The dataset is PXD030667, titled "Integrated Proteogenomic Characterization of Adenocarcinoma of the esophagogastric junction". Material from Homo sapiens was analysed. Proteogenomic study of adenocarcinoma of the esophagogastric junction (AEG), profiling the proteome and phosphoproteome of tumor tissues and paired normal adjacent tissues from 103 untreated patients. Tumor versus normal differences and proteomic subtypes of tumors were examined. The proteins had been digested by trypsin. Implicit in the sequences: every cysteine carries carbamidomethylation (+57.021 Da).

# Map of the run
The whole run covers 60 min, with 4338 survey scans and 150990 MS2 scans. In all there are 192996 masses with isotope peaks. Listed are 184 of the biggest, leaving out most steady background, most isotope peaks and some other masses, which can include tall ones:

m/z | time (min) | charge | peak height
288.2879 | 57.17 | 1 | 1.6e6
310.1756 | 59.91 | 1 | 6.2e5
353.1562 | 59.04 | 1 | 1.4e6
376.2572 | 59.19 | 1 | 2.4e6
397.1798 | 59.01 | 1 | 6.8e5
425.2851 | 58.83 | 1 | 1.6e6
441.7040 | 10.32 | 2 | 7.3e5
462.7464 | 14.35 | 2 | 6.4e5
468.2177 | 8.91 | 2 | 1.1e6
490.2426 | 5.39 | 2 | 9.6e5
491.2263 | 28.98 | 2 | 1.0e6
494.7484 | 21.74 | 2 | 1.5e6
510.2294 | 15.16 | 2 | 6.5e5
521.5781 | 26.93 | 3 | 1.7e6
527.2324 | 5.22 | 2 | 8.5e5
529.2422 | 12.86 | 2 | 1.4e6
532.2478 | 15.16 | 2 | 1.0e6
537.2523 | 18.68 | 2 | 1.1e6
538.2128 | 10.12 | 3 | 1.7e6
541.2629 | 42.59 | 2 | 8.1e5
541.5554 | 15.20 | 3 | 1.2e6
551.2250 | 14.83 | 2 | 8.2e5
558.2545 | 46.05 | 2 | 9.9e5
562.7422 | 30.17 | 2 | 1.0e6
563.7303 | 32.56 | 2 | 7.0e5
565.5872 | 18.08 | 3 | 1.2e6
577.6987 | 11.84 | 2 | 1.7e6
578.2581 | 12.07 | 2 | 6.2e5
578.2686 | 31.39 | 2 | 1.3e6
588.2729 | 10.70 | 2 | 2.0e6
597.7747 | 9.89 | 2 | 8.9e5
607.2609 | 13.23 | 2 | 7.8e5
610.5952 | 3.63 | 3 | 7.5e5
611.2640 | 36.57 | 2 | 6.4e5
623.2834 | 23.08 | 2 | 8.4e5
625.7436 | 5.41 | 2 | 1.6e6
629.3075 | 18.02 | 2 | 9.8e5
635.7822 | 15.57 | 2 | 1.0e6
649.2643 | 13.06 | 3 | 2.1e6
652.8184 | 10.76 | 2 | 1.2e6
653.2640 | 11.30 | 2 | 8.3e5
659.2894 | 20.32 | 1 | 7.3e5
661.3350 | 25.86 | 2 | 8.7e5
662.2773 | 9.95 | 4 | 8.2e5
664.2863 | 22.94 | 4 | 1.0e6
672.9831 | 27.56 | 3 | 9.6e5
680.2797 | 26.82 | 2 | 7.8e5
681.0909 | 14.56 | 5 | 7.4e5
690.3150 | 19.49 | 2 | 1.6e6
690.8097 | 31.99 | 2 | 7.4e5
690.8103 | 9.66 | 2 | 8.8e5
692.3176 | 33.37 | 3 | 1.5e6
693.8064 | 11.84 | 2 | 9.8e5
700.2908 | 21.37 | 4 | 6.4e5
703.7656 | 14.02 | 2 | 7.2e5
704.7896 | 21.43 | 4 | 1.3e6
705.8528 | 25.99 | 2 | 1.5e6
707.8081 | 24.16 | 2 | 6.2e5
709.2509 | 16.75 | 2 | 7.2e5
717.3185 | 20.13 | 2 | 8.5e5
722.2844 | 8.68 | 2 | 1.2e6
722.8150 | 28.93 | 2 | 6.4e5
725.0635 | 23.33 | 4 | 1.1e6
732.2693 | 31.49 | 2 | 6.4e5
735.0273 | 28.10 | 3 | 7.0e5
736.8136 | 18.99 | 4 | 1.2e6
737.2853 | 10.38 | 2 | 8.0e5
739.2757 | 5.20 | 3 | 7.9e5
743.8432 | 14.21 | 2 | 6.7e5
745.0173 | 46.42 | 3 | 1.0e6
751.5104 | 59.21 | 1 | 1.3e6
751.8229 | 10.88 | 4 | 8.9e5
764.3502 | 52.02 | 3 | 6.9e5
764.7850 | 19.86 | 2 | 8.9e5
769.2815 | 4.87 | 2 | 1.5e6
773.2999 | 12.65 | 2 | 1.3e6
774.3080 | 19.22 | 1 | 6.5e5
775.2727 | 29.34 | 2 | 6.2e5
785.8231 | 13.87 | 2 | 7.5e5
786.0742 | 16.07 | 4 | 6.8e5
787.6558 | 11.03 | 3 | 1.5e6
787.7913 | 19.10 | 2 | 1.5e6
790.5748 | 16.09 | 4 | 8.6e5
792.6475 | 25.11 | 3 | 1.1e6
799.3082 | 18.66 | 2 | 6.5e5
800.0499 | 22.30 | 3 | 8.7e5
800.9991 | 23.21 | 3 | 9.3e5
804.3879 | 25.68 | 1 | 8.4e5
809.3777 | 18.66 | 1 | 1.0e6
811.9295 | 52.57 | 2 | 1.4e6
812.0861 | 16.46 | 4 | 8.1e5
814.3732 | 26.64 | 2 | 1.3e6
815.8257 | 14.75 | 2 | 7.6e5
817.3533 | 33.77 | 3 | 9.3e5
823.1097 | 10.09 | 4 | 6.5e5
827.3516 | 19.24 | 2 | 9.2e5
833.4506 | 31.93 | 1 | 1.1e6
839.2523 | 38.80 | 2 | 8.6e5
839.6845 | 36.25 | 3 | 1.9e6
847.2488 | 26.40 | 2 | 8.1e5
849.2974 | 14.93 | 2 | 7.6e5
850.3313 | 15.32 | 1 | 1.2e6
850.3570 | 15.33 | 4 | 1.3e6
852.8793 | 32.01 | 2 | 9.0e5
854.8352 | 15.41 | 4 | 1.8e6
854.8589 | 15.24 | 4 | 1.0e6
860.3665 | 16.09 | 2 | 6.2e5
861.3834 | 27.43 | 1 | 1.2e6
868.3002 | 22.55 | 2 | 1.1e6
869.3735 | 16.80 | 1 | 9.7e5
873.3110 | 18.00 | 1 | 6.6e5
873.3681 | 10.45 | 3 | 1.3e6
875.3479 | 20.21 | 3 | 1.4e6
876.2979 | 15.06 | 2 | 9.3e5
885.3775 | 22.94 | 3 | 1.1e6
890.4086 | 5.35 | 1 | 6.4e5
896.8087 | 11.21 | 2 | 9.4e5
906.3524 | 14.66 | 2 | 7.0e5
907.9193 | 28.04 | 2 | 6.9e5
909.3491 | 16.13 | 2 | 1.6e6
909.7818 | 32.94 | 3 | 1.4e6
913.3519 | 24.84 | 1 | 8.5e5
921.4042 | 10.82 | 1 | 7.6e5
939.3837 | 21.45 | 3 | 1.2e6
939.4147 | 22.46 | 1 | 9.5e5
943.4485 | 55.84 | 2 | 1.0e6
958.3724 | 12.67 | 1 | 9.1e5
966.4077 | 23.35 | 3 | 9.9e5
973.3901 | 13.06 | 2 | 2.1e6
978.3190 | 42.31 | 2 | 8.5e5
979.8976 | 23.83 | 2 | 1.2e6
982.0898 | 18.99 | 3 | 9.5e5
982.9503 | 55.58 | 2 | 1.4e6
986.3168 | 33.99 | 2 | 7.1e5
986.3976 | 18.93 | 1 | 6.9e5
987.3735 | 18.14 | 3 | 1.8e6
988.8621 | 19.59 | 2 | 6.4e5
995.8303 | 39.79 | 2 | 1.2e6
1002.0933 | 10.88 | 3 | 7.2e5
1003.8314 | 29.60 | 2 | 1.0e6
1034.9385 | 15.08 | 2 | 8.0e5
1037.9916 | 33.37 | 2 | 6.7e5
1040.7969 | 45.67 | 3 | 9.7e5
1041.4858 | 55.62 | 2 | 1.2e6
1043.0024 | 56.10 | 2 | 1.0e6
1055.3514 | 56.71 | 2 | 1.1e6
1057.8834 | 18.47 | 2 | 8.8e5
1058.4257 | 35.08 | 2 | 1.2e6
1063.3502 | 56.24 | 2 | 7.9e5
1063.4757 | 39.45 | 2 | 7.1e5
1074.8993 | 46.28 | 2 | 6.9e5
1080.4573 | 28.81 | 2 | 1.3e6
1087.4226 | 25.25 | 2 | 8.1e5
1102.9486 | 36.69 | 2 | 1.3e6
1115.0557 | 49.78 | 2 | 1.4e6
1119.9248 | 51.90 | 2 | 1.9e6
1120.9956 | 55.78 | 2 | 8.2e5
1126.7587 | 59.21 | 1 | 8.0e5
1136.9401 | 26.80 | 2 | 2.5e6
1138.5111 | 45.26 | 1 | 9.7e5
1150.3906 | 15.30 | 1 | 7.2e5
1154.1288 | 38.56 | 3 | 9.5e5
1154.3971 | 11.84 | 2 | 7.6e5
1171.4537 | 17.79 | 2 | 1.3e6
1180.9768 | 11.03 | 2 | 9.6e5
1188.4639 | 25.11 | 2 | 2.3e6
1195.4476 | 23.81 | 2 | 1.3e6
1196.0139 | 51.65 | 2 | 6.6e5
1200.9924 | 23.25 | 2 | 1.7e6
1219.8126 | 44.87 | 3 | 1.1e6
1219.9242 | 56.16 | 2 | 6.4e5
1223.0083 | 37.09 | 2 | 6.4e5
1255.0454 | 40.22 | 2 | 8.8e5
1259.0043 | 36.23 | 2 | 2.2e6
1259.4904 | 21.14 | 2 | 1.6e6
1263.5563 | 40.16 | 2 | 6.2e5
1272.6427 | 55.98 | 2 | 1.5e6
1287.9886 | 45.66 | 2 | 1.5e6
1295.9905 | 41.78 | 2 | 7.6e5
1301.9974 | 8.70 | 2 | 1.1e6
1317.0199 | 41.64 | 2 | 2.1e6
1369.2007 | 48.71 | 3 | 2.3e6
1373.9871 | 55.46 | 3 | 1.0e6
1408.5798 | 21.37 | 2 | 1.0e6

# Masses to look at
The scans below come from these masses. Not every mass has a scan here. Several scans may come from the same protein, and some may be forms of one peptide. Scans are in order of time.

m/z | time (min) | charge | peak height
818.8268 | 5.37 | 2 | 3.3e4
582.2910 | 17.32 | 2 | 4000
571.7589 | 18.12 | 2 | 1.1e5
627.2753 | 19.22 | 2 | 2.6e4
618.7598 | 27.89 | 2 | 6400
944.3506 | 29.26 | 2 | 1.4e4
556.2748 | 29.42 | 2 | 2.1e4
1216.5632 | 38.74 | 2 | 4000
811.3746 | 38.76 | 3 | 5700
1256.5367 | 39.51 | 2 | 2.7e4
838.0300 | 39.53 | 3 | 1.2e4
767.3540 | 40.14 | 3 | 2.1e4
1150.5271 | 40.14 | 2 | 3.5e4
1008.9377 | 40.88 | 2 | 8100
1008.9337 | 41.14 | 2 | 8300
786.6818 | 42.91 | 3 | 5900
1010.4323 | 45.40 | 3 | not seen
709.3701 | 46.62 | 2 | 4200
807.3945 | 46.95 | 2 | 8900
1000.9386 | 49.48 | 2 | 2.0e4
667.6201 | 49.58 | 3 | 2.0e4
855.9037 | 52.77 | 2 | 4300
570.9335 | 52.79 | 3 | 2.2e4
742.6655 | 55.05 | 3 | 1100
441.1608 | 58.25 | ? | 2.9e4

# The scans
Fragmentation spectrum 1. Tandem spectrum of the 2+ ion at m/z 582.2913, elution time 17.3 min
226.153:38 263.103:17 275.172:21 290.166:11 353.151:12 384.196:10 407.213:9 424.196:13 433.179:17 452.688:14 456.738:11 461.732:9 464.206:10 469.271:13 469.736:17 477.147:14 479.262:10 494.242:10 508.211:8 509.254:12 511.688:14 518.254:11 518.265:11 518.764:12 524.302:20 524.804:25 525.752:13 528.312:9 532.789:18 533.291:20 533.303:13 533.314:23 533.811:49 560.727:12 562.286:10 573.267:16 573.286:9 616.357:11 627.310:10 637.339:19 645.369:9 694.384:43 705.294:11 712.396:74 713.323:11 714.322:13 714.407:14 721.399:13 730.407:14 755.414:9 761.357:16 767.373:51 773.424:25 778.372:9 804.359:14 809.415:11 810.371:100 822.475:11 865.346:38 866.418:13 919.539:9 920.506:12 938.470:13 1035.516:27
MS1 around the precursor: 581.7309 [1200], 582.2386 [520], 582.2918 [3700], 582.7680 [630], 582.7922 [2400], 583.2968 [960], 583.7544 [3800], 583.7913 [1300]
Identified fragments: 275.172 (y2 +QK), 713.323 (y6), 810.371 (y7 +P), 938.470 (y8 +K), 469.736 (y8 2+), 1035.516 (y9 +P), 518.265 (y9 2+), 705.294 (b7), 353.151 (b7 2+), 528.312 (y5-H3PO4), 712.396 (y7-H3PO4), 469.271 (y9-H3PO4 2+), 509.254 (y9-H2O 2+), 533.303 (precursor-H3PO4 2+), 573.286 (precursor-H2O 2+), 518.764 (y9 2+ iso1)
Candidates, best first:
1) GAPKPSS[+79.9663]LAQK (confidence 0.80)
2) GAPKPS[+79.9663]SLAQK (confidence 0.20)
Localization is not certain.

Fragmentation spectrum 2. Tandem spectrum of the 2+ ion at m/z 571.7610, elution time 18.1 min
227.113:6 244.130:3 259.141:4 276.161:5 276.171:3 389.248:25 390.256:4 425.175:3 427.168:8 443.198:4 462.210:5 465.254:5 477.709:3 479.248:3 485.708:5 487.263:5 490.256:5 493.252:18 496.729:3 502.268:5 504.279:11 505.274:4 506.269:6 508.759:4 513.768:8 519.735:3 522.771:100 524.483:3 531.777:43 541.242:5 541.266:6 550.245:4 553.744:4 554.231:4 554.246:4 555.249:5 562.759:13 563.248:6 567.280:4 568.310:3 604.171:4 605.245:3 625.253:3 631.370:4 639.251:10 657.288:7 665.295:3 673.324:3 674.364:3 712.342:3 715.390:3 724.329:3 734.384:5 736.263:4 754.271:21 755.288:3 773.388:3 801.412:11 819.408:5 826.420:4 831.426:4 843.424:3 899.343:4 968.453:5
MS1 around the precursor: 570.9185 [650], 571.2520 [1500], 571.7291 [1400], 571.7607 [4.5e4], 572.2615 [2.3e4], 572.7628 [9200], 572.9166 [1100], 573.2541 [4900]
Identified fragments: 276.171 (y2 +TR), 389.248 (y3 +L), 504.279 (y4 +D), 639.251 (b5), 754.271 (b6 +D), 259.141 (y2-NH3), 244.130 (y4-NH3 2+), 801.412 (y7-H3PO4), 519.735 (y8-NH3 2+), 227.113 (b2-NH3), 541.266 (b5-H3PO4), 736.263 (b6-H2O), 425.175 (b7-H2O 2+), 522.771 (precursor-H3PO4 2+), 562.759 (precursor-H2O 2+), 563.248 (precursor-NH3 2+)
Candidates, best first:
1) SRS[+79.9663]EVDLTR (confidence 0.80)
2) S[+79.9663]RSEVDLTR (confidence 0.15)
Localization is not certain.

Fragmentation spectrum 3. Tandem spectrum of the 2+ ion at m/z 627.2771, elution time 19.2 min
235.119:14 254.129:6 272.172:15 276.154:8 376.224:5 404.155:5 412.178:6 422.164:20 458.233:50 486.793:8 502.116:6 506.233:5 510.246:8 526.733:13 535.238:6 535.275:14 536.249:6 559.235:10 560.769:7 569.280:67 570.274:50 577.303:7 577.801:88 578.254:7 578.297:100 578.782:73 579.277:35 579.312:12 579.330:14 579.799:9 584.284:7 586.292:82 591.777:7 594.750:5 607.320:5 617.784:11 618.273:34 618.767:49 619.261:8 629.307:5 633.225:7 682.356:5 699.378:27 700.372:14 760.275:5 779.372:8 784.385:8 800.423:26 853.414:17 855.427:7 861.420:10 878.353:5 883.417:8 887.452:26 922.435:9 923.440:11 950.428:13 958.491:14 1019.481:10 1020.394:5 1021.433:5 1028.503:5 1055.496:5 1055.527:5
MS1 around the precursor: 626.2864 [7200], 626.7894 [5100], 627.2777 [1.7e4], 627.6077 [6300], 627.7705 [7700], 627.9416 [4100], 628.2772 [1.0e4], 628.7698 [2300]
Identified fragments: 272.172 (y2 +PR), 458.233 (y4 +GE), 586.292 (y5 +Q), 699.378 (y6 +L), 800.423 (y7 +T), 887.452 (y8 +S), 958.491 (y9 +A), 682.356 (y6-NH3), 618.273 (precursor-H2O 2+), 618.767 (precursor-NH3 2+), 412.178 (QGEP internal)
Candidates, best first:
1) QS[+79.9663]ASTLQGEPR (confidence 0.99)

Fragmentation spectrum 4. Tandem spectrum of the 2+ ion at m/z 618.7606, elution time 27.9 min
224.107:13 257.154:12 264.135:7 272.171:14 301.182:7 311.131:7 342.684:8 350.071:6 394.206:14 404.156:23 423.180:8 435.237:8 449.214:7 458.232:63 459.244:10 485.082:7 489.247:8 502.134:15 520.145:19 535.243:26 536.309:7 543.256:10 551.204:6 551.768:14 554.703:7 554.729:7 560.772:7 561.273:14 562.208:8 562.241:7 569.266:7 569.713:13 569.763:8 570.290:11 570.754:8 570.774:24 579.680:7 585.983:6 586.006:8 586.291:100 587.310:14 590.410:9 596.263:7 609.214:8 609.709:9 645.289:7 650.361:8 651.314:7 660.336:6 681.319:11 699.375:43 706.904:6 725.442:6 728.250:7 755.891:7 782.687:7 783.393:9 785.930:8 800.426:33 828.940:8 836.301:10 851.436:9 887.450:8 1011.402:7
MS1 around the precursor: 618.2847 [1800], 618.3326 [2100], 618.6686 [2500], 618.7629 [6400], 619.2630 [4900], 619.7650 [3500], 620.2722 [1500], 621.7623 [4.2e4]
Relative to scan 3, this peptide measures about 17.03 Da lighter. Recurring here: that scan's y2, y4, y5, y6, y7 and y8.
Identified fragments: 272.171 (y2 +PR), 458.232 (y4 +GE), 586.291 (y5 +Q), 699.375 (y6 +L), 800.426 (y7 +T), 887.450 (y8 +S), 350.071 (b3 +[-17.0265]-QS[+79.9663]A), 836.301 (b8), 569.266 (y5-NH3), 783.393 (y7-NH3), 554.729 (y10-NH3 2+), 520.145 (b5-H2O), 681.319 (b7-H3PO4)
Candidates, best first:
1) [-17.0265]-QS[+79.9663]ASTLQGEPR (confidence 0.95)

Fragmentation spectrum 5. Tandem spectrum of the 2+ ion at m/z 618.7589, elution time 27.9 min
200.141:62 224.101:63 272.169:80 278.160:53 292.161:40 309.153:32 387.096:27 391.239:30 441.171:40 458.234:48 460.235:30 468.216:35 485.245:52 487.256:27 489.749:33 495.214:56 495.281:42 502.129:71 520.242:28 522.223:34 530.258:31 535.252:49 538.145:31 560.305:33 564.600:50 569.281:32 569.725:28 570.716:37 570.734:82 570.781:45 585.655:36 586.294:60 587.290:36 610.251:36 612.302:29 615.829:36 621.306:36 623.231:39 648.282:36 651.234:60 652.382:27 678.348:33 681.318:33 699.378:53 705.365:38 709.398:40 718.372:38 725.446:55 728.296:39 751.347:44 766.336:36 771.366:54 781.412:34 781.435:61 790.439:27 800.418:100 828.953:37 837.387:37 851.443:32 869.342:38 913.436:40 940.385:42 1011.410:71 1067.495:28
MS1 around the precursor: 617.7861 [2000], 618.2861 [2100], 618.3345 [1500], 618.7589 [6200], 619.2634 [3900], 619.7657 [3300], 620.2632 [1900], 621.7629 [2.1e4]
The same precursor as scan 4 and at about the same time. A modification may sit on another residue here, which would move the fragments between the two sites. Recurring here: that scan's y2, y4, y5, y6 and y7.
Identified fragments: 272.169 (y2 +PR), 458.234 (y4 +GE), 586.294 (y5 +Q), 699.378 (y6 +L), 800.418 (y7 +T), 538.145 (b5), 651.234 (b6 +L), 681.318 (b7-H3PO4), 610.251 (precursor-NH3 2+)
Candidates, best first:
1) [-17.0265]-QSAS[+79.9663]TLQGEPR (confidence 0.60)
2) [-17.0265]-QS[+79.9663]ASTLQGEPR (confidence 0.35)
Localization is not certain.

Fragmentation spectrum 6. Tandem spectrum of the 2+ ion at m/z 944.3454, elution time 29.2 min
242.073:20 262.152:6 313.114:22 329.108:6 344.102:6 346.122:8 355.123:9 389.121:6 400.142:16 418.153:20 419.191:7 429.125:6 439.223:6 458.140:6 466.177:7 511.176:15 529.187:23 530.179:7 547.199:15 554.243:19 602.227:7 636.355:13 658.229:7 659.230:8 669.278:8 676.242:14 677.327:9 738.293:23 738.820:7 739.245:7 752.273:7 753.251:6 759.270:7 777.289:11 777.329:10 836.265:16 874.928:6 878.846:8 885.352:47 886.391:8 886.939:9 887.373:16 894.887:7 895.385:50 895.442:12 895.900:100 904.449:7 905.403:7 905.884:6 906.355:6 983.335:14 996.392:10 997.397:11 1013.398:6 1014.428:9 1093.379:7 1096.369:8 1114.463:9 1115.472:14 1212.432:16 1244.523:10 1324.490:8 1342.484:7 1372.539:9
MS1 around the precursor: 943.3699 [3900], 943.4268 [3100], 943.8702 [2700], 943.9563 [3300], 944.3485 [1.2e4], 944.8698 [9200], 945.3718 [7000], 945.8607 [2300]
Identified fragments: 439.223 (y3 +EYK), 554.243 (y4 +D), 669.278 (y5 +D), 836.265 (y6 +S[+79.9663]), 983.335 (y7 +F), 1212.432 (y9 +TQ), 418.153 (b5), 547.199 (b6 +E), 676.242 (b7 +E), 777.289 (b8 +T), 738.293 (y6-H3PO4), 885.352 (y7-H3PO4), 1093.379 (y8-H2O), 1114.463 (y9-H3PO4), 1372.539 (y11-H3PO4), 242.073 (b3-H2O), 313.114 (b4-H2O), 400.142 (b5-H2O), 529.187 (b6-H2O), 658.229 (b7-H2O), 759.270 (b8-H2O), 346.122 (SEE internal)
Candidates, best first:
1) DGSASEETQFS[+79.9663]DDEYK (confidence 0.99)

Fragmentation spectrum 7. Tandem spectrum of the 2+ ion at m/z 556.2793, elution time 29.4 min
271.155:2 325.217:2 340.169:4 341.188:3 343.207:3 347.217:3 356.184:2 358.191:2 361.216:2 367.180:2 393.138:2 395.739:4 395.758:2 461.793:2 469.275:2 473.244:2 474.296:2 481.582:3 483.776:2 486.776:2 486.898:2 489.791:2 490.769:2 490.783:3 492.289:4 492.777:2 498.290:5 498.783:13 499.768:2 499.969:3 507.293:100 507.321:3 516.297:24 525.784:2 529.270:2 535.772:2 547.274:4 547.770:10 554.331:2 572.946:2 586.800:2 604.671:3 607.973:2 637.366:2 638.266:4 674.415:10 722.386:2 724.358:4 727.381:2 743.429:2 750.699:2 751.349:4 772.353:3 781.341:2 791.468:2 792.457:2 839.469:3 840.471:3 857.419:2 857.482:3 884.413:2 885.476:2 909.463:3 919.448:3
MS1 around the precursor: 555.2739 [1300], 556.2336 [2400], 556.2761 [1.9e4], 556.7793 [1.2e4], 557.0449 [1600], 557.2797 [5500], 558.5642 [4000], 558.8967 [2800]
Identified fragments: 361.216 (y3 +SVR), 474.296 (y4 +L), 674.415 (y6 +SL), 271.155 (b2 +RN), 638.266 (b5 +S[+79.9663]SL), 751.349 (b6 +L), 343.207 (y3-H2O), 743.429 (y7-H3PO4), 857.482 (y8-H3PO4), 340.169 (b3-H3PO4), 367.180 (b6-H2O 2+), 839.469 (b8-H3PO4), 919.448 (b8-H2O), 507.293 (precursor-H3PO4 2+), 547.274 (precursor-H2O 2+), 547.770 (precursor-NH3 2+), 840.471 (b8-H3PO4 iso1)
Candidates, best first:
1) RNS[+79.9663]SLLSVR (confidence 0.99)

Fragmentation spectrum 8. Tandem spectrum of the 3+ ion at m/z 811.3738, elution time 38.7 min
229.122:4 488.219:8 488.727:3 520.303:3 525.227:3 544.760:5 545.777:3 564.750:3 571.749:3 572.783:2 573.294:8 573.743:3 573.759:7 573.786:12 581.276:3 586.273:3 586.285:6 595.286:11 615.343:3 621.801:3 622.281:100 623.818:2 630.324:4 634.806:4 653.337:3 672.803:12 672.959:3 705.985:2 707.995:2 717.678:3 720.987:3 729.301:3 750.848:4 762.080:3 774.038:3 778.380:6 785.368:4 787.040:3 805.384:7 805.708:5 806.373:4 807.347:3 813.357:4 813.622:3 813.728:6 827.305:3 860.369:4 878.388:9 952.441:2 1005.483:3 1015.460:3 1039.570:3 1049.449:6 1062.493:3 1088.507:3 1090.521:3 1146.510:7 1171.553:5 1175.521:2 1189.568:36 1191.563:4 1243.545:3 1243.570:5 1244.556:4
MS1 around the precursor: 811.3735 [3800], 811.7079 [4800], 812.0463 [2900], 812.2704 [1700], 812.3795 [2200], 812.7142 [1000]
Identified fragments: 1049.449 (y9), 525.227 (y9 2+), 1146.510 (y10 +P), 573.759 (y10 2+), 1243.570 (y11 +P), 622.281 (y11 2+), 672.803 (y12 2+ +T), 229.122 (b2 +EV), 878.388 (b7), 488.219 (b8 2+ +P), 1088.507 (b9 +L), 544.760 (b9 2+), 1189.568 (b10 +T), 595.286 (b10 2+), 564.750 (y10-H2O 2+), 573.294 (y11-H3PO4 2+), 623.818 (y12-H3PO4 2+), 860.369 (b7-H2O), 1171.553 (b10-H2O), 586.285 (b10-H2O 2+), 634.806 (b11-H2O 2+), 805.384 (precursor-H2O 3+), 805.708 (precursor-NH3 3+)
Candidates, best first:
1) EVQDKDYPLTPPPS[+79.9663]PTVDEPK (confidence 0.75)
2) EVQDKDYPLTPPPSPT[+79.9663]VDEPK (confidence 0.15)
Localization is not certain.

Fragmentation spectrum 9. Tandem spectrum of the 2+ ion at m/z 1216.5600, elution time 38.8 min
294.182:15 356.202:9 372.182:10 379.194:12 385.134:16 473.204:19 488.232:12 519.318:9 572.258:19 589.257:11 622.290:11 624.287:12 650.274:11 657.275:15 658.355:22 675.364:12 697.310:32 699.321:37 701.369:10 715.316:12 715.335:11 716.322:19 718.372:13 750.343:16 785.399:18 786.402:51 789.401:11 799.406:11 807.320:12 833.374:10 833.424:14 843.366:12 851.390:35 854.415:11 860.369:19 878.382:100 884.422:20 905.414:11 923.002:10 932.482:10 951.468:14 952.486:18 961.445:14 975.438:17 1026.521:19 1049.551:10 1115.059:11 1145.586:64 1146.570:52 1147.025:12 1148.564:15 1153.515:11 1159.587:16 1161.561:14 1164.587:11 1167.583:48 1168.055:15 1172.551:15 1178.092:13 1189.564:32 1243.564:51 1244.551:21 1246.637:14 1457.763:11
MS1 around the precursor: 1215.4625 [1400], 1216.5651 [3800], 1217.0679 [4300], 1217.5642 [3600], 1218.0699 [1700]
Identified fragments: 488.232 (y4), 785.399 (y7 +PTV), 1243.564 (y11), 622.290 (y11 2+), 715.316 (b6), 878.382 (b7 +Y), 975.438 (b8 +P), 1189.564 (b10 +LT), 854.415 (y8-H3PO4), 951.468 (y9-H3PO4), 1145.586 (y11-H3PO4), 1246.637 (y12-H3PO4), 697.310 (b6-H2O), 860.369 (b7-H2O), 1172.551 (b10-NH3), 1167.583 (precursor-H3PO4 2+)
Candidates, best first:
1) EVQDKDYPLTPPPS[+79.9663]PTVDEPK (confidence 0.90)

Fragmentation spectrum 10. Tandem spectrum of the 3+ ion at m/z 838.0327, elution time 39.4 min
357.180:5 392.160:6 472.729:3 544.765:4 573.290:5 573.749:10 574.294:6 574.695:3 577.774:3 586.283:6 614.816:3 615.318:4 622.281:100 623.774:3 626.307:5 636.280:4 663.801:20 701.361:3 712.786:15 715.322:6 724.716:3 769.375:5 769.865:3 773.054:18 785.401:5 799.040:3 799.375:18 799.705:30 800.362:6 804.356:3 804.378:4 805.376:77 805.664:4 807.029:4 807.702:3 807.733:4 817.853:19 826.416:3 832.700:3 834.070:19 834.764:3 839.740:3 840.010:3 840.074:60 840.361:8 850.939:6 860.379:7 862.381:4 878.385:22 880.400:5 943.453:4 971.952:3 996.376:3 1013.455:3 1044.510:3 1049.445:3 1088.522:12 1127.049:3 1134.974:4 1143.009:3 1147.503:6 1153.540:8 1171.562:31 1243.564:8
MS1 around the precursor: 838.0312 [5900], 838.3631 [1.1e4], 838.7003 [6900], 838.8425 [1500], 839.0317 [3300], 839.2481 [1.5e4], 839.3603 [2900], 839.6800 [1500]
Compared with scan 9, the neutral mass is about 79.97 Da heavier. The peaks in common include that scan's b6, b7, y7, y11 and y11 2+.
Identified fragments: 785.401 (y7), 1049.445 (y9 +PS[+79.9663]), 573.749 (y10 2+ +P), 1243.564 (y11 +P), 622.281 (y11 2+), 712.786 (y12 2+ +T[+79.9663]), 817.853 (y14 2+ +PL), 357.180 (b3 +EVQ), 715.322 (b6 +DKD), 878.385 (b7 +Y), 1088.522 (b9 +PL), 544.765 (b9 2+), 1134.974 (b19 2+), 573.290 (y11-H3PO4 2+), 663.801 (y12-H3PO4 2+), 971.952 (y17-H3PO4 2+), 860.379 (b7-H2O), 1171.562 (b10-H3PO4), 586.283 (b10-H3PO4 2+), 805.376 (precursor-H3PO4 3+), 392.160 (PLT[+79.9663] internal)
Candidates, best first:
1) EVQDKDYPLT[+79.9663]PPPS[+79.9663]PTVDEPK (confidence 0.98)

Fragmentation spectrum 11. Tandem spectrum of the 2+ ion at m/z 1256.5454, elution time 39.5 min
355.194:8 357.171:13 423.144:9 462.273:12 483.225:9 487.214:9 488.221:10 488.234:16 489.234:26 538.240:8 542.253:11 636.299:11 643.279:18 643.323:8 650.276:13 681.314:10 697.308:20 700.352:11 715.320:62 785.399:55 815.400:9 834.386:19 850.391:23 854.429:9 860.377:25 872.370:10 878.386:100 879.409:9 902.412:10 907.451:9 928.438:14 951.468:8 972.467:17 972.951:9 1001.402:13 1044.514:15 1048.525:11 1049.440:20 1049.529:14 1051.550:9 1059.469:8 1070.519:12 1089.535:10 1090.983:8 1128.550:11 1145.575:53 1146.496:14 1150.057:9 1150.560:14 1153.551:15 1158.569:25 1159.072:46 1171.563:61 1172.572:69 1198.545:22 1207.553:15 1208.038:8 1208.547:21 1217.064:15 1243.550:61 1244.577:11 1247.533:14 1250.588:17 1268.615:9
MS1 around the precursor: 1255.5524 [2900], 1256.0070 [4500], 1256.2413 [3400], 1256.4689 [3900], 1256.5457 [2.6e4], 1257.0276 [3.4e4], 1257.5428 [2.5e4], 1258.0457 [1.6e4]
Same neutral mass as scan 10, at another charge and at about the same time. Recurring here: scan 10's b3, b6, b7, y7, y9 and y11.
Identified fragments: 488.234 (y4), 785.399 (y7 +PTV), 1049.440 (y9 +PS[+79.9663]), 1146.496 (y10 +P), 1243.550 (y11 +P), 357.171 (b3 +EVQ), 715.320 (b6 +DKD), 878.386 (b7 +Y), 355.194 (y3-H2O), 854.429 (y8-H3PO4), 951.468 (y9-H3PO4), 1048.525 (y10-H3PO4), 1145.575 (y11-H3PO4), 850.391 (y15-H3PO4 2+), 697.308 (b6-H2O), 860.377 (b7-H2O), 1070.519 (b9-H2O), 1171.563 (b10-H3PO4), 1268.615 (b11-H3PO4), 1207.553 (precursor-H3PO4 2+), 1247.533 (precursor-H2O 2+), 487.214 (QDKD internal), 489.234 (DYPL internal), 1049.529 (y10-H3PO4 iso1), 1172.572 (b10-H3PO4 iso1)
Candidates, best first:
1) EVQDKDYPLT[+79.9663]PPPS[+79.9663]PTVDEPK (confidence 0.90)

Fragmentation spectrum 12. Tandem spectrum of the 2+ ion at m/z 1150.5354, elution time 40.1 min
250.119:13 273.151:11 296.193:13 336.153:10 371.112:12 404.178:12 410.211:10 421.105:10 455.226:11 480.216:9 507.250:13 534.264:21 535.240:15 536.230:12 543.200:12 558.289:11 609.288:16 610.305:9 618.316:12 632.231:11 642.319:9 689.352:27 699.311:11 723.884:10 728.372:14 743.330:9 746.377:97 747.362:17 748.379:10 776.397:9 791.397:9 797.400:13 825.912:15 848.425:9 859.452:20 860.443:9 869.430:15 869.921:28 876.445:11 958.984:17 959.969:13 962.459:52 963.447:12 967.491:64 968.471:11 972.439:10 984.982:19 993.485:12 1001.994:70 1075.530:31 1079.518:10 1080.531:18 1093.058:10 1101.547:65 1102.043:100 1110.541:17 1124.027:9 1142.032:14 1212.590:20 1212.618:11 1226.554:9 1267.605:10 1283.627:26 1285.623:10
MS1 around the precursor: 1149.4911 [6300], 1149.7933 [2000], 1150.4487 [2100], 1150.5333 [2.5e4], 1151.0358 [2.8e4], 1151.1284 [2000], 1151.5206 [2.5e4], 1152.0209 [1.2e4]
Identified fragments: 618.316 (y5), 689.352 (y6 +A), 746.377 (y7 +G), 962.459 (y9 +TD), 1075.530 (y10 +L), 1212.590 (y11 +H), 1283.627 (y12 +A), 642.319 (y12 2+), 797.400 (y15 2+ +PNV), 825.912 (y16 2+ +G), 869.430 (y17 2+ +S), 967.491 (y19 2+ +PV), 728.372 (y7-H2O), 958.984 (y19-NH3 2+), 1001.994 (y20-H3PO4 2+), 632.231 (b6-H2O), 609.288 (b7-H3PO4), 1101.547 (precursor-H3PO4 2+), 1142.032 (precursor-NH3 2+), 1102.043 (precursor-H3PO4 2+ iso1)
Candidates, best first:
1) AQS[+79.9663]PVSGPNVAHLTDGATLNDR (confidence 0.99)

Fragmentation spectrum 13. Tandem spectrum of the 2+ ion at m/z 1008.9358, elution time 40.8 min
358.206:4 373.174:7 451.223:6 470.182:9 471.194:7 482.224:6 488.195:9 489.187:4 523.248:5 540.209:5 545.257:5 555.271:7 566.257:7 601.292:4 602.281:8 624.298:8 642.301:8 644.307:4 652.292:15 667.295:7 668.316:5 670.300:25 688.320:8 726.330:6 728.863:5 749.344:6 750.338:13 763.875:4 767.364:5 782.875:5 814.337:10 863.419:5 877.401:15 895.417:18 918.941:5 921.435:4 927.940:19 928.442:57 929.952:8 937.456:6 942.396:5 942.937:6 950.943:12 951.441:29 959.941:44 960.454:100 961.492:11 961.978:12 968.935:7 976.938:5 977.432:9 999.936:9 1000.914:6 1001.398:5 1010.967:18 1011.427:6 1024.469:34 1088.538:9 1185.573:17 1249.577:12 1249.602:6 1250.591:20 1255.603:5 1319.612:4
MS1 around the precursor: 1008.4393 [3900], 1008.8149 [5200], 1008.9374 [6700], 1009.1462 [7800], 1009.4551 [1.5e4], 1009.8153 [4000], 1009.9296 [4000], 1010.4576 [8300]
Identified fragments: 451.223 (y3 +FER), 566.257 (y4 +D), 667.295 (y5 +T), 814.337 (y6 +M[+15.9949]), 1024.469 (y8 +PL), 1249.577 (y10 +PQ), 373.174 (b3 +EKD), 488.195 (b4 +D), 601.292 (b5 +L), 750.338 (y6-CH4SO), 863.419 (y7-CH4SO), 1185.573 (y10-CH4SO), 470.182 (b4-H2O), 670.300 (b6-H3PO4), 767.364 (b7-H3PO4), 895.417 (b8-H3PO4), 959.941 (precursor-H3PO4 2+), 999.936 (precursor-H2O 2+)
Candidates, best first:
1) EKDDLS[+79.9663]PQPLM[+15.9949]TDFER (confidence 0.99)

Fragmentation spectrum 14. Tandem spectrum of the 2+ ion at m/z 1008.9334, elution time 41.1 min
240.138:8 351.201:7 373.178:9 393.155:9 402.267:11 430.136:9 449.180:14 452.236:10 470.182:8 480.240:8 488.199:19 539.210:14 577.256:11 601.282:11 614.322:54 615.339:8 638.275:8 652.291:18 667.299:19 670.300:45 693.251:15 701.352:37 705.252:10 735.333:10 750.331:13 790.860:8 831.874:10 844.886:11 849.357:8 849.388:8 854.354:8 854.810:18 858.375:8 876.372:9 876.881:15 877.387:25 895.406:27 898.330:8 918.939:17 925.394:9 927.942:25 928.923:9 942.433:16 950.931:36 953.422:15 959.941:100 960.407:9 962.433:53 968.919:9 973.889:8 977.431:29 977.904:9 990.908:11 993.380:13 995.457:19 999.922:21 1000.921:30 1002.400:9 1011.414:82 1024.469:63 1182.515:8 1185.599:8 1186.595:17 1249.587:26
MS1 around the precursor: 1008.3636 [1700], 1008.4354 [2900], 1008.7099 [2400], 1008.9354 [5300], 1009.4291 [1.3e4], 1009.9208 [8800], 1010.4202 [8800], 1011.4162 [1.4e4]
Same precursor as scan 13 and at about the same time. Recurring here: that scan's b3, b4, b5, y5, y8 and y10.
Identified fragments: 667.299 (y5), 1024.469 (y8 +PLM[+15.9949]), 1249.587 (y10 +PQ), 373.178 (b3 +EKD), 488.199 (b4 +D), 601.282 (b5 +L), 993.380 (b8 +S[+79.9663]PQ), 240.138 (b2-H2O), 470.182 (b4-H2O), 670.300 (b6-H3PO4), 895.406 (b8-H3PO4), 959.941 (precursor-H3PO4 2+), 999.922 (precursor-H2O 2+)
Candidates, best first:
1) EKDDLS[+79.9663]PQPLM[+15.9949]TDFER (confidence 0.90)

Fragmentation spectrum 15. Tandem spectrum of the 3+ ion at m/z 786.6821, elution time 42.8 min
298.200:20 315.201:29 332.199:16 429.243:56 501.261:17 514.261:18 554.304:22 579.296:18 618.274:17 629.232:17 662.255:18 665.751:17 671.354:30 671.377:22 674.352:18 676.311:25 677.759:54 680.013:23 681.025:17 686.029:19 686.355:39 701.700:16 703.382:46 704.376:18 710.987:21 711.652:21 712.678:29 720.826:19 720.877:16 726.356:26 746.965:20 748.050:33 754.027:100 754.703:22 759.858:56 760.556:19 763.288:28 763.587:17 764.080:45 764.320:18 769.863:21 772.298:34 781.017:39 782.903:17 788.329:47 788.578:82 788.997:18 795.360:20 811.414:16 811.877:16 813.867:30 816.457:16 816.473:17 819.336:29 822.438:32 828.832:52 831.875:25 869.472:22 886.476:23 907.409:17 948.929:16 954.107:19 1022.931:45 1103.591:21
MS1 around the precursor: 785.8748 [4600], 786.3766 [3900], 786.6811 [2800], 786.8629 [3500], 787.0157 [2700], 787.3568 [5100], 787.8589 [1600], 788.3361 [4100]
Identified fragments: 315.201 (y3 +PAK), 703.382 (y7), 816.457 (y8 +L), 1103.591 (y11 +VST), 677.759 (b11 2+), 686.355 (y7-NH3), 763.288 (b13-NH3 2+), 819.336 (b14-H2O 2+), 754.027 (precursor-H3PO4 3+), 781.017 (precursor-NH3 3+)
Candidates, best first:
1) KADS[+79.9663]EEERDDVSTLGSMLPAK (confidence 0.50)
2) KADSEEERDDVS[+79.9663]TLGSMLPAK (confidence 0.30)
3) KADSEEERDDVST[+79.9663]LGSMLPAK (confidence 0.10)
Localization is not certain.

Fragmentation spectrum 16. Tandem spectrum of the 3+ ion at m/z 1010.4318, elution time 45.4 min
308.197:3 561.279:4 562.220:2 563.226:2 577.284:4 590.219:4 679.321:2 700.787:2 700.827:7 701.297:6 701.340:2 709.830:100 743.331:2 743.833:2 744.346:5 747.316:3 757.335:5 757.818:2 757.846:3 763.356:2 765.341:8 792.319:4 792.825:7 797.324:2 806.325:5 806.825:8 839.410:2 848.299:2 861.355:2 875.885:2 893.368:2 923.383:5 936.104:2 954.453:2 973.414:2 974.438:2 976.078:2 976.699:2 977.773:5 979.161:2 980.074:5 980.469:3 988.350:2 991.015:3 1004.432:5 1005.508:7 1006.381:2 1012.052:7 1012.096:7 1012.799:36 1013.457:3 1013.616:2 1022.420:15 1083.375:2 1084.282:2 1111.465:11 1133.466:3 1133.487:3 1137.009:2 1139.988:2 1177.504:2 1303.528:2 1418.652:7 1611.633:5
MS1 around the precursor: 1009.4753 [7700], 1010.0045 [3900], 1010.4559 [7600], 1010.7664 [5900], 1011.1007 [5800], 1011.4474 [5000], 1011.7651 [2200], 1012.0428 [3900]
Identified fragments: 763.356 (y7), 923.383 (y8 +C), 1111.465 (y10 +ST), 1418.652 (y13 +PPL), 709.830 (y13 2+), 1004.432 (y18 2+), 765.341 (b8), 1022.420 (b10 +PC), 1611.633 (b15), 700.827 (y13-H2O 2+), 1303.528 (b13-H3PO4), 977.773 (precursor-H3PO4 3+), 308.197 (PLP internal), 590.219 (PDS[+79.9663]PL internal)
Candidates, best first:
1) YPASATSSPCPDS[+79.9663]PLPPLSTCGESSVER (confidence 0.85)

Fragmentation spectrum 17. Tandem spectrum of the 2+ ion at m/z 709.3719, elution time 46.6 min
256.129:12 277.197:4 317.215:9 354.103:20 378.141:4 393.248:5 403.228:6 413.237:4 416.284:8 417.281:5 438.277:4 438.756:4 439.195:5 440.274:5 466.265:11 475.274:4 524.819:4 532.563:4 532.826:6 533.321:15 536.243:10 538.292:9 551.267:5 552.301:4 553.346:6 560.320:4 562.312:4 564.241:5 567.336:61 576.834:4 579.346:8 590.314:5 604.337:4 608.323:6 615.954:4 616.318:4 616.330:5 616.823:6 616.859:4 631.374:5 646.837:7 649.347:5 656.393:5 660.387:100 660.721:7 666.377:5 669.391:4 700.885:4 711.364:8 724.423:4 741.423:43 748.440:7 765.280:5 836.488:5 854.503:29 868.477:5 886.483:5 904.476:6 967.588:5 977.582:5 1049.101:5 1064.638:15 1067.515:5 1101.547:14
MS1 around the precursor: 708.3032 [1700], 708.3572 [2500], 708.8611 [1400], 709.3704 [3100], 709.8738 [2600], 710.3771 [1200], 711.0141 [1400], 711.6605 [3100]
Identified fragments: 317.215 (y3 +LGK), 416.284 (y4 +V), 553.346 (y5 +H), 741.423 (y7 +ST), 854.503 (y8 +L), 967.588 (y9 +L), 1064.638 (y10 +P), 532.826 (y10 2+), 616.330 (y11 2+ +S[+79.9663]), 354.103 (b3 +SVS[+79.9663]), 564.241 (b5 +PL), 551.267 (b10 2+), 836.488 (y8-H2O), 567.336 (y11-H3PO4 2+), 616.859 (y12-H3PO4 2+), 256.129 (b3-H3PO4), 466.265 (b5-H3PO4), 579.346 (b6-H3PO4), 666.377 (b7-H3PO4), 904.476 (b9-H3PO4), 536.243 (a5), 660.387 (precursor-H3PO4 2+), 378.141 (S[+79.9663]PL internal)
Candidates, best first:
1) SVS[+79.9663]PLLSTHVLGK (confidence 0.99)

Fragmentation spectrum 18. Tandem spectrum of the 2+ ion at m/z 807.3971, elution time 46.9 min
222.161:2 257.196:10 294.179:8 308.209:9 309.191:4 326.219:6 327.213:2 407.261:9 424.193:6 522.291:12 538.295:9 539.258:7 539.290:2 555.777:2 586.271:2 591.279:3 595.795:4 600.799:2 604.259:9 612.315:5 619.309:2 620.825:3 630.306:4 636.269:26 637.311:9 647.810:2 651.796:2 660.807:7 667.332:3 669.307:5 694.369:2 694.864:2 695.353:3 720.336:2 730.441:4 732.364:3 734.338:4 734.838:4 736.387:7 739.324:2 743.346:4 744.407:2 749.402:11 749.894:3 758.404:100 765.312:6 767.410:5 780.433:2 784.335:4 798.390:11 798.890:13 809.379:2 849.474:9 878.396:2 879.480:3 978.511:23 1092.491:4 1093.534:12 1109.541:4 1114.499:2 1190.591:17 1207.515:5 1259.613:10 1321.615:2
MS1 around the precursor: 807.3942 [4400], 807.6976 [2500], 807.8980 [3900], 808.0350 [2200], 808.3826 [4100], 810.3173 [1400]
Identified fragments: 294.179 (y2 +FK), 522.291 (y4 +LD), 978.511 (y8), 1093.534 (y9 +D), 636.269 (b5), 1092.491 (b9), 660.807 (b11 2+ +LD), 734.338 (b12 2+ +F), 651.796 (b11-H2O 2+), 798.390 (precursor-H2O 2+), 734.838 (b12 2+ iso1), 798.890 (precursor-H2O 2+ iso1)
Candidates, best first:
1) [+42.0106]-MPHIDNDVKLDFK (confidence 0.85)
2) [+42.0106]-MPHIDNDVKDLFK (confidence 0.05)
The order of two neighbouring residues is in doubt.

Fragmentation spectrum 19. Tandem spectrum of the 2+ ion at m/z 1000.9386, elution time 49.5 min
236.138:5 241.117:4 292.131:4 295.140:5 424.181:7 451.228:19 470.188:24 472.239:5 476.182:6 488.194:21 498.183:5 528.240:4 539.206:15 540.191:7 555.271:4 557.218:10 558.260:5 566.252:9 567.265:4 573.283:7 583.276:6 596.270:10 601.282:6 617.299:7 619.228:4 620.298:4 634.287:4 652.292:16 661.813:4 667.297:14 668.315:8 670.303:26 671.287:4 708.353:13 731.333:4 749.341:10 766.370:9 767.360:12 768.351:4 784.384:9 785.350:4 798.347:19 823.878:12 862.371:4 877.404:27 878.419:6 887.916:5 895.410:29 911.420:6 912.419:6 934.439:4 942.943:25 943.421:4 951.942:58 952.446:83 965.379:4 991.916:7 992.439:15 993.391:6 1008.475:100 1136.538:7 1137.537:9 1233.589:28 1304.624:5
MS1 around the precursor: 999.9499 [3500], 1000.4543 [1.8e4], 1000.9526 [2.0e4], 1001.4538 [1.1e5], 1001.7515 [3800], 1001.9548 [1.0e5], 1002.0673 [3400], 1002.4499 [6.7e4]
Against scan 14, this peptide measures about 15.99 Da lighter. Recurring here: scan 14's b4, b5, b8 and y5. Shifted by that mass: that scan's y8 to 1008.475, y10 to 1233.589.
Identified fragments: 451.228 (y3 +FER), 566.252 (y4 +D), 667.297 (y5 +T), 798.347 (y6 +M), 911.420 (y7 +L), 1008.475 (y8 +P), 1136.538 (y9 +Q), 1233.589 (y10 +P), 617.299 (y10 2+), 488.194 (b4), 601.282 (b5 +L), 993.391 (b8 +S[+79.9663]PQ), 708.353 (y12-H3PO4 2+), 241.117 (b2-NH3), 470.188 (b4-H2O), 583.276 (b5-H2O), 670.303 (b6-H3PO4), 767.360 (b7-H3PO4), 895.410 (b8-H3PO4), 573.283 (a5), 951.942 (precursor-H3PO4 2+), 991.916 (precursor-H2O 2+), 472.239 (KDDL internal), 558.260 (PLMTD internal), 912.419 (y7 iso1), 952.446 (precursor-H3PO4 2+ iso1), 1137.537 (y9 iso1)
Candidates, best first:
1) EKDDLS[+79.9663]PQPLMTDFER (confidence 0.99)

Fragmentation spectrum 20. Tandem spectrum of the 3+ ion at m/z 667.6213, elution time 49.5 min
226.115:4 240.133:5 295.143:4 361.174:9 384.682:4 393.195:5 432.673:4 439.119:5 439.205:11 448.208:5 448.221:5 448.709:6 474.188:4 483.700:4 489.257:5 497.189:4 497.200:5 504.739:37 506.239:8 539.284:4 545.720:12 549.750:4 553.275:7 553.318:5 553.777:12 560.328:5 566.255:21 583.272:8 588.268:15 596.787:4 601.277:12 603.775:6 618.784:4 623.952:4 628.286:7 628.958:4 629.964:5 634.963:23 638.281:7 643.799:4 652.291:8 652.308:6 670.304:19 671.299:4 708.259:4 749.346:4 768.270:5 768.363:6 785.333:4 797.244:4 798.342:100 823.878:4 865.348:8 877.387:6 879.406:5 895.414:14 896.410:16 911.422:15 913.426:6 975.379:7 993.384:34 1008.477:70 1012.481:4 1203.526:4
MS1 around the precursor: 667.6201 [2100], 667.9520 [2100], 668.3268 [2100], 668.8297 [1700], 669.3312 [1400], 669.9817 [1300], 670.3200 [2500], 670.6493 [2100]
The same neutral mass as scan 19, in a different charge state and at about the same time. Shared peaks include that scan's b5, b8, y4, y6, y7 and y8.
Identified fragments: 226.115 (y3 2+ +FER), 566.255 (y4 +D), 798.342 (y6 +MT), 911.422 (y7 +L), 1008.477 (y8 +P), 504.739 (y8 2+), 601.277 (b5), 768.270 (b6 +S[+79.9663]), 993.384 (b8 +PQ), 497.200 (b8 2+), 545.720 (b9 2+ +P), 1203.526 (b10 +L), 240.133 (b2-H2O), 583.272 (b5-H2O), 670.304 (b6-H3PO4), 895.414 (b8-H3PO4), 975.379 (b8-H2O), 448.208 (b8-H3PO4 2+), 553.275 (b10-H3PO4 2+), 618.784 (b11-H3PO4 2+), 634.963 (precursor-H3PO4 3+)
Candidates, best first:
1) EKDDLS[+79.9663]PQPLMTDFER (confidence 0.99)

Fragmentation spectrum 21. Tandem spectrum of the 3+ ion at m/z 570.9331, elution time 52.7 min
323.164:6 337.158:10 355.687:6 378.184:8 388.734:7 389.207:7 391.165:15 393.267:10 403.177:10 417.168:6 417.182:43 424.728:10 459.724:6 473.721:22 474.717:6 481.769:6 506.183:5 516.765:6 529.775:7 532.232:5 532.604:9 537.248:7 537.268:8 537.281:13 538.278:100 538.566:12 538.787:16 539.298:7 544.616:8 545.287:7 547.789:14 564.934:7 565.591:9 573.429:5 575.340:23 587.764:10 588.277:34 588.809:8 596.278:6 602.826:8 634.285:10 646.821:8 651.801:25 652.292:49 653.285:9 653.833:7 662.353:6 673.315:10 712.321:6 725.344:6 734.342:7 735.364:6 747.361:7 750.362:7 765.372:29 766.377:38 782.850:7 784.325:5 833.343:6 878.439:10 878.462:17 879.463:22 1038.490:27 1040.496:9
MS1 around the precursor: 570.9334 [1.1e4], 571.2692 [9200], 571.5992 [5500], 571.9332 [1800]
Identified fragments: 537.268 (y4), 652.292 (y5 +D), 765.372 (y6 +L), 878.462 (y7 +L), 1038.490 (y8 +C), 588.277 (y9 2+ +H), 673.315 (b5), 337.158 (b5 2+), 833.343 (b6 +C), 417.182 (b6 2+), 473.721 (b7 2+ +L), 587.764 (b9 2+ +LD), 651.801 (b10 2+ +Q), 725.344 (b11 2+ +F), 782.850 (b12 2+ +D), 634.285 (y5-H2O), 747.361 (y6-H2O), 575.340 (b5-H3PO4), 735.364 (b6-H3PO4), 424.728 (b7-H3PO4 2+), 538.787 (b9-H3PO4 2+), 602.826 (b10-H3PO4 2+), 538.278 (precursor-H3PO4 3+), 564.934 (precursor-H2O 3+), 506.183 (DQFD internal)
Candidates, best first:
1) RVS[+79.9663]LHCLLDQFDK (confidence 0.99)

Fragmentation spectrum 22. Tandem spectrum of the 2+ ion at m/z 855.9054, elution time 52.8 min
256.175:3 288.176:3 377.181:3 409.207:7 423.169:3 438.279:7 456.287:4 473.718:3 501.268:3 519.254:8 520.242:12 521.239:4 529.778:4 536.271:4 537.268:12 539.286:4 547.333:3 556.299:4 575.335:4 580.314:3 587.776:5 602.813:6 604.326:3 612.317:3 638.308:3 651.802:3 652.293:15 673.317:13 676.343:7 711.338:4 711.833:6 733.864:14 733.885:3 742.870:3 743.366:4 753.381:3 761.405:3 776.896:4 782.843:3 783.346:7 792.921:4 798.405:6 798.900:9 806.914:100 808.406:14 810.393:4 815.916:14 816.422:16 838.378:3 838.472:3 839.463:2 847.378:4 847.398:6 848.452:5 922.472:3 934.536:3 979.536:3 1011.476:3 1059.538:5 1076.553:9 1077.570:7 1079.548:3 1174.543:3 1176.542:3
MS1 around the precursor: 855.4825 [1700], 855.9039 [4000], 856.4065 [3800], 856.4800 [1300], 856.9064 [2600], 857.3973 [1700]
Same neutral mass as scan 21, in a different charge state and at about the same time. Recurring here: scan 21's b5, b7 2+, b9 2+, b10 2+, b12 2+, y4 and y5.
Identified fragments: 409.207 (y3 +FDK), 537.268 (y4 +Q), 652.293 (y5 +D), 256.175 (b2 +RV), 423.169 (b3 +S[+79.9663]), 673.317 (b5 +LH), 473.718 (b7 2+ +CL), 1174.543 (b9 +LD), 587.776 (b9 2+), 651.802 (b10 2+ +Q), 782.843 (b12 2+ +FD), 519.254 (y4-H2O), 520.242 (y4-NH3), 438.279 (b4-H3PO4), 575.335 (b5-H3PO4), 848.452 (b7-H3PO4), 1076.553 (b9-H3PO4), 602.813 (b10-H3PO4 2+), 676.343 (b11-H3PO4 2+), 733.864 (b12-H3PO4 2+), 806.914 (precursor-H3PO4 2+), 847.398 (precursor-NH3 2+)
Candidates, best first:
1) RVS[+79.9663]LHCLLDQFDK (confidence 0.99)

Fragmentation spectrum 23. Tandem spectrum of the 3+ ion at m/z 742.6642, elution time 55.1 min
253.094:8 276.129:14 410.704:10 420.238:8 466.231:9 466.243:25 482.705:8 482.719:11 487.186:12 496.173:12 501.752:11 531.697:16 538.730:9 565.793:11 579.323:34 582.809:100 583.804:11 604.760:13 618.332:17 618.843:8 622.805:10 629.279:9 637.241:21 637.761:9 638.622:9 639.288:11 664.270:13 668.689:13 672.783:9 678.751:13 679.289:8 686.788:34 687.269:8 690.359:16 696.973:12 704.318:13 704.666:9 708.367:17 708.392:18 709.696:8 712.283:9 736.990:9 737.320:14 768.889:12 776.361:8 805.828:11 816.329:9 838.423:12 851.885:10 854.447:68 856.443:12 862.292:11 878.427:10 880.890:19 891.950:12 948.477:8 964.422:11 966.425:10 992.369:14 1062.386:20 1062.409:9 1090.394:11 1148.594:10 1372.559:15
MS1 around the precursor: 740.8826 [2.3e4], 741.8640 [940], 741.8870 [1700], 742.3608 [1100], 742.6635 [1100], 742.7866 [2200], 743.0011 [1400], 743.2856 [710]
Identified fragments: 466.243 (y3 +YQR), 579.323 (y4 +L), 854.447 (y6 +FQ), 582.809 (y9 2+ +PNV), 618.332 (y10 2+ +A), 496.173 (b8 2+), 1062.386 (b9 +A), 531.697 (b9 2+), 637.241 (b11 2+ +PN), 1372.559 (b12 +V), 686.788 (b12 2+), 880.890 (b15 2+ +FQL), 690.359 (y5-NH3), 487.186 (b8-H2O 2+), 964.422 (b9-H3PO4), 482.719 (b9-H3PO4 2+), 253.094 (a2), 736.990 (precursor-NH3 3+), 737.320 (precursor-NH3 3+ iso1)
Candidates, best first:
1) S[+79.9663]LPSHMEEAPNVFQLYQR (confidence 0.40)
2) SLPS[+79.9663]HMEEAPNVFQLYQR (confidence 0.35)
Localization is not certain.

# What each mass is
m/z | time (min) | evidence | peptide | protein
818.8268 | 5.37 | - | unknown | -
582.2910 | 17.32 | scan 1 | GAPKPSS[+79.9663]LAQK (site uncertain) | VPS13D
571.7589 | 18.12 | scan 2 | SRS[+79.9663]EVDLTR (site uncertain) | GMPR2
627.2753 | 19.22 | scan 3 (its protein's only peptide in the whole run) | QS[+79.9663]ASTLQGEPR | PRKG1 (rests on one peptide)
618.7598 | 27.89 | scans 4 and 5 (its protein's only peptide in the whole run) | [-17.0265]-QS[+79.9663]ASTLQGEPR | PRKG1 (rests on one peptide)
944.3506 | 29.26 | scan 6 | DGSASEETQFS[+79.9663]DDEYK | VPS13D
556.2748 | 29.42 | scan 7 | RNS[+79.9663]SLLSVR | VPS13D
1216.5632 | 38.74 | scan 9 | EVQDKDYPLTPPPS[+79.9663]PTVDEPK | VPS13D
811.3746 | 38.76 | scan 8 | EVQDKDYPLTPPPS[+79.9663]PTVDEPK (site uncertain) | VPS13D
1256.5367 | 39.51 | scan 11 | EVQDKDYPLT[+79.9663]PPPS[+79.9663]PTVDEPK | VPS13D
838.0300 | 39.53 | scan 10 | EVQDKDYPLT[+79.9663]PPPS[+79.9663]PTVDEPK | VPS13D
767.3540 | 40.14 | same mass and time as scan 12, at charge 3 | AQS[+79.9663]PVSGPNVAHLTDGATLNDR | VPS13D
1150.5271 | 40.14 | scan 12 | AQS[+79.9663]PVSGPNVAHLTDGATLNDR | VPS13D
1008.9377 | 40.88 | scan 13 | EKDDLS[+79.9663]PQPLM[+15.9949]TDFER | VPS13D
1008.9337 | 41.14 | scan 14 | EKDDLS[+79.9663]PQPLM[+15.9949]TDFER | VPS13D
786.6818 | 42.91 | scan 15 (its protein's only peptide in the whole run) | KADS[+79.9663]EEERDDVSTLGSMLPAK (site uncertain) | PHC1 (rests on one peptide)
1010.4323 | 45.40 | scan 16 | YPASATSSPCPDS[+79.9663]PLPPLSTCGESSVER | VPS13D
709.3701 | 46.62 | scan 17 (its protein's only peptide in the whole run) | SVS[+79.9663]PLLSTHVLGK | MSANTD3 (rests on one peptide)
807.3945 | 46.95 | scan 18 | [+42.0106]-MPHIDNDVKLDFK | GMPR2
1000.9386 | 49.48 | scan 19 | EKDDLS[+79.9663]PQPLMTDFER | VPS13D
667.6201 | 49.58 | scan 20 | EKDDLS[+79.9663]PQPLMTDFER | VPS13D
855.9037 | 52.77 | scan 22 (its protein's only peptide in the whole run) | RVS[+79.9663]LHCLLDQFDK | DENND6A (rests on one peptide)
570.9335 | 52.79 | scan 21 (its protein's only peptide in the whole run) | RVS[+79.9663]LHCLLDQFDK | DENND6A (rests on one peptide)
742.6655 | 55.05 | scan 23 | S[+79.9663]LPSHMEEAPNVFQLYQR (only a guess) | VPS13D, if the peptide is right
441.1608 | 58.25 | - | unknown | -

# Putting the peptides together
- Scans 1, 6, 7, 8, 9, 10, 11, 12, 13, 14, 16, 19 and 20: 7 peptides of Intermembrane lipid transfer protein VPS13D (VPS13D, Q5THJ4). These scans cover residues 543-551, 754-769, 1040-1061, 1133-1148, 1561-1588, 1693-1703 and 1752-1772 of its 4388 residues. Scan 23 may belong here too.
- Scans 2 and 18: 2 peptides of GMP reductase 2 (GMPR2, Q9P2T1). These scans cover residues 1-13 and 26-34 of its 348 residues.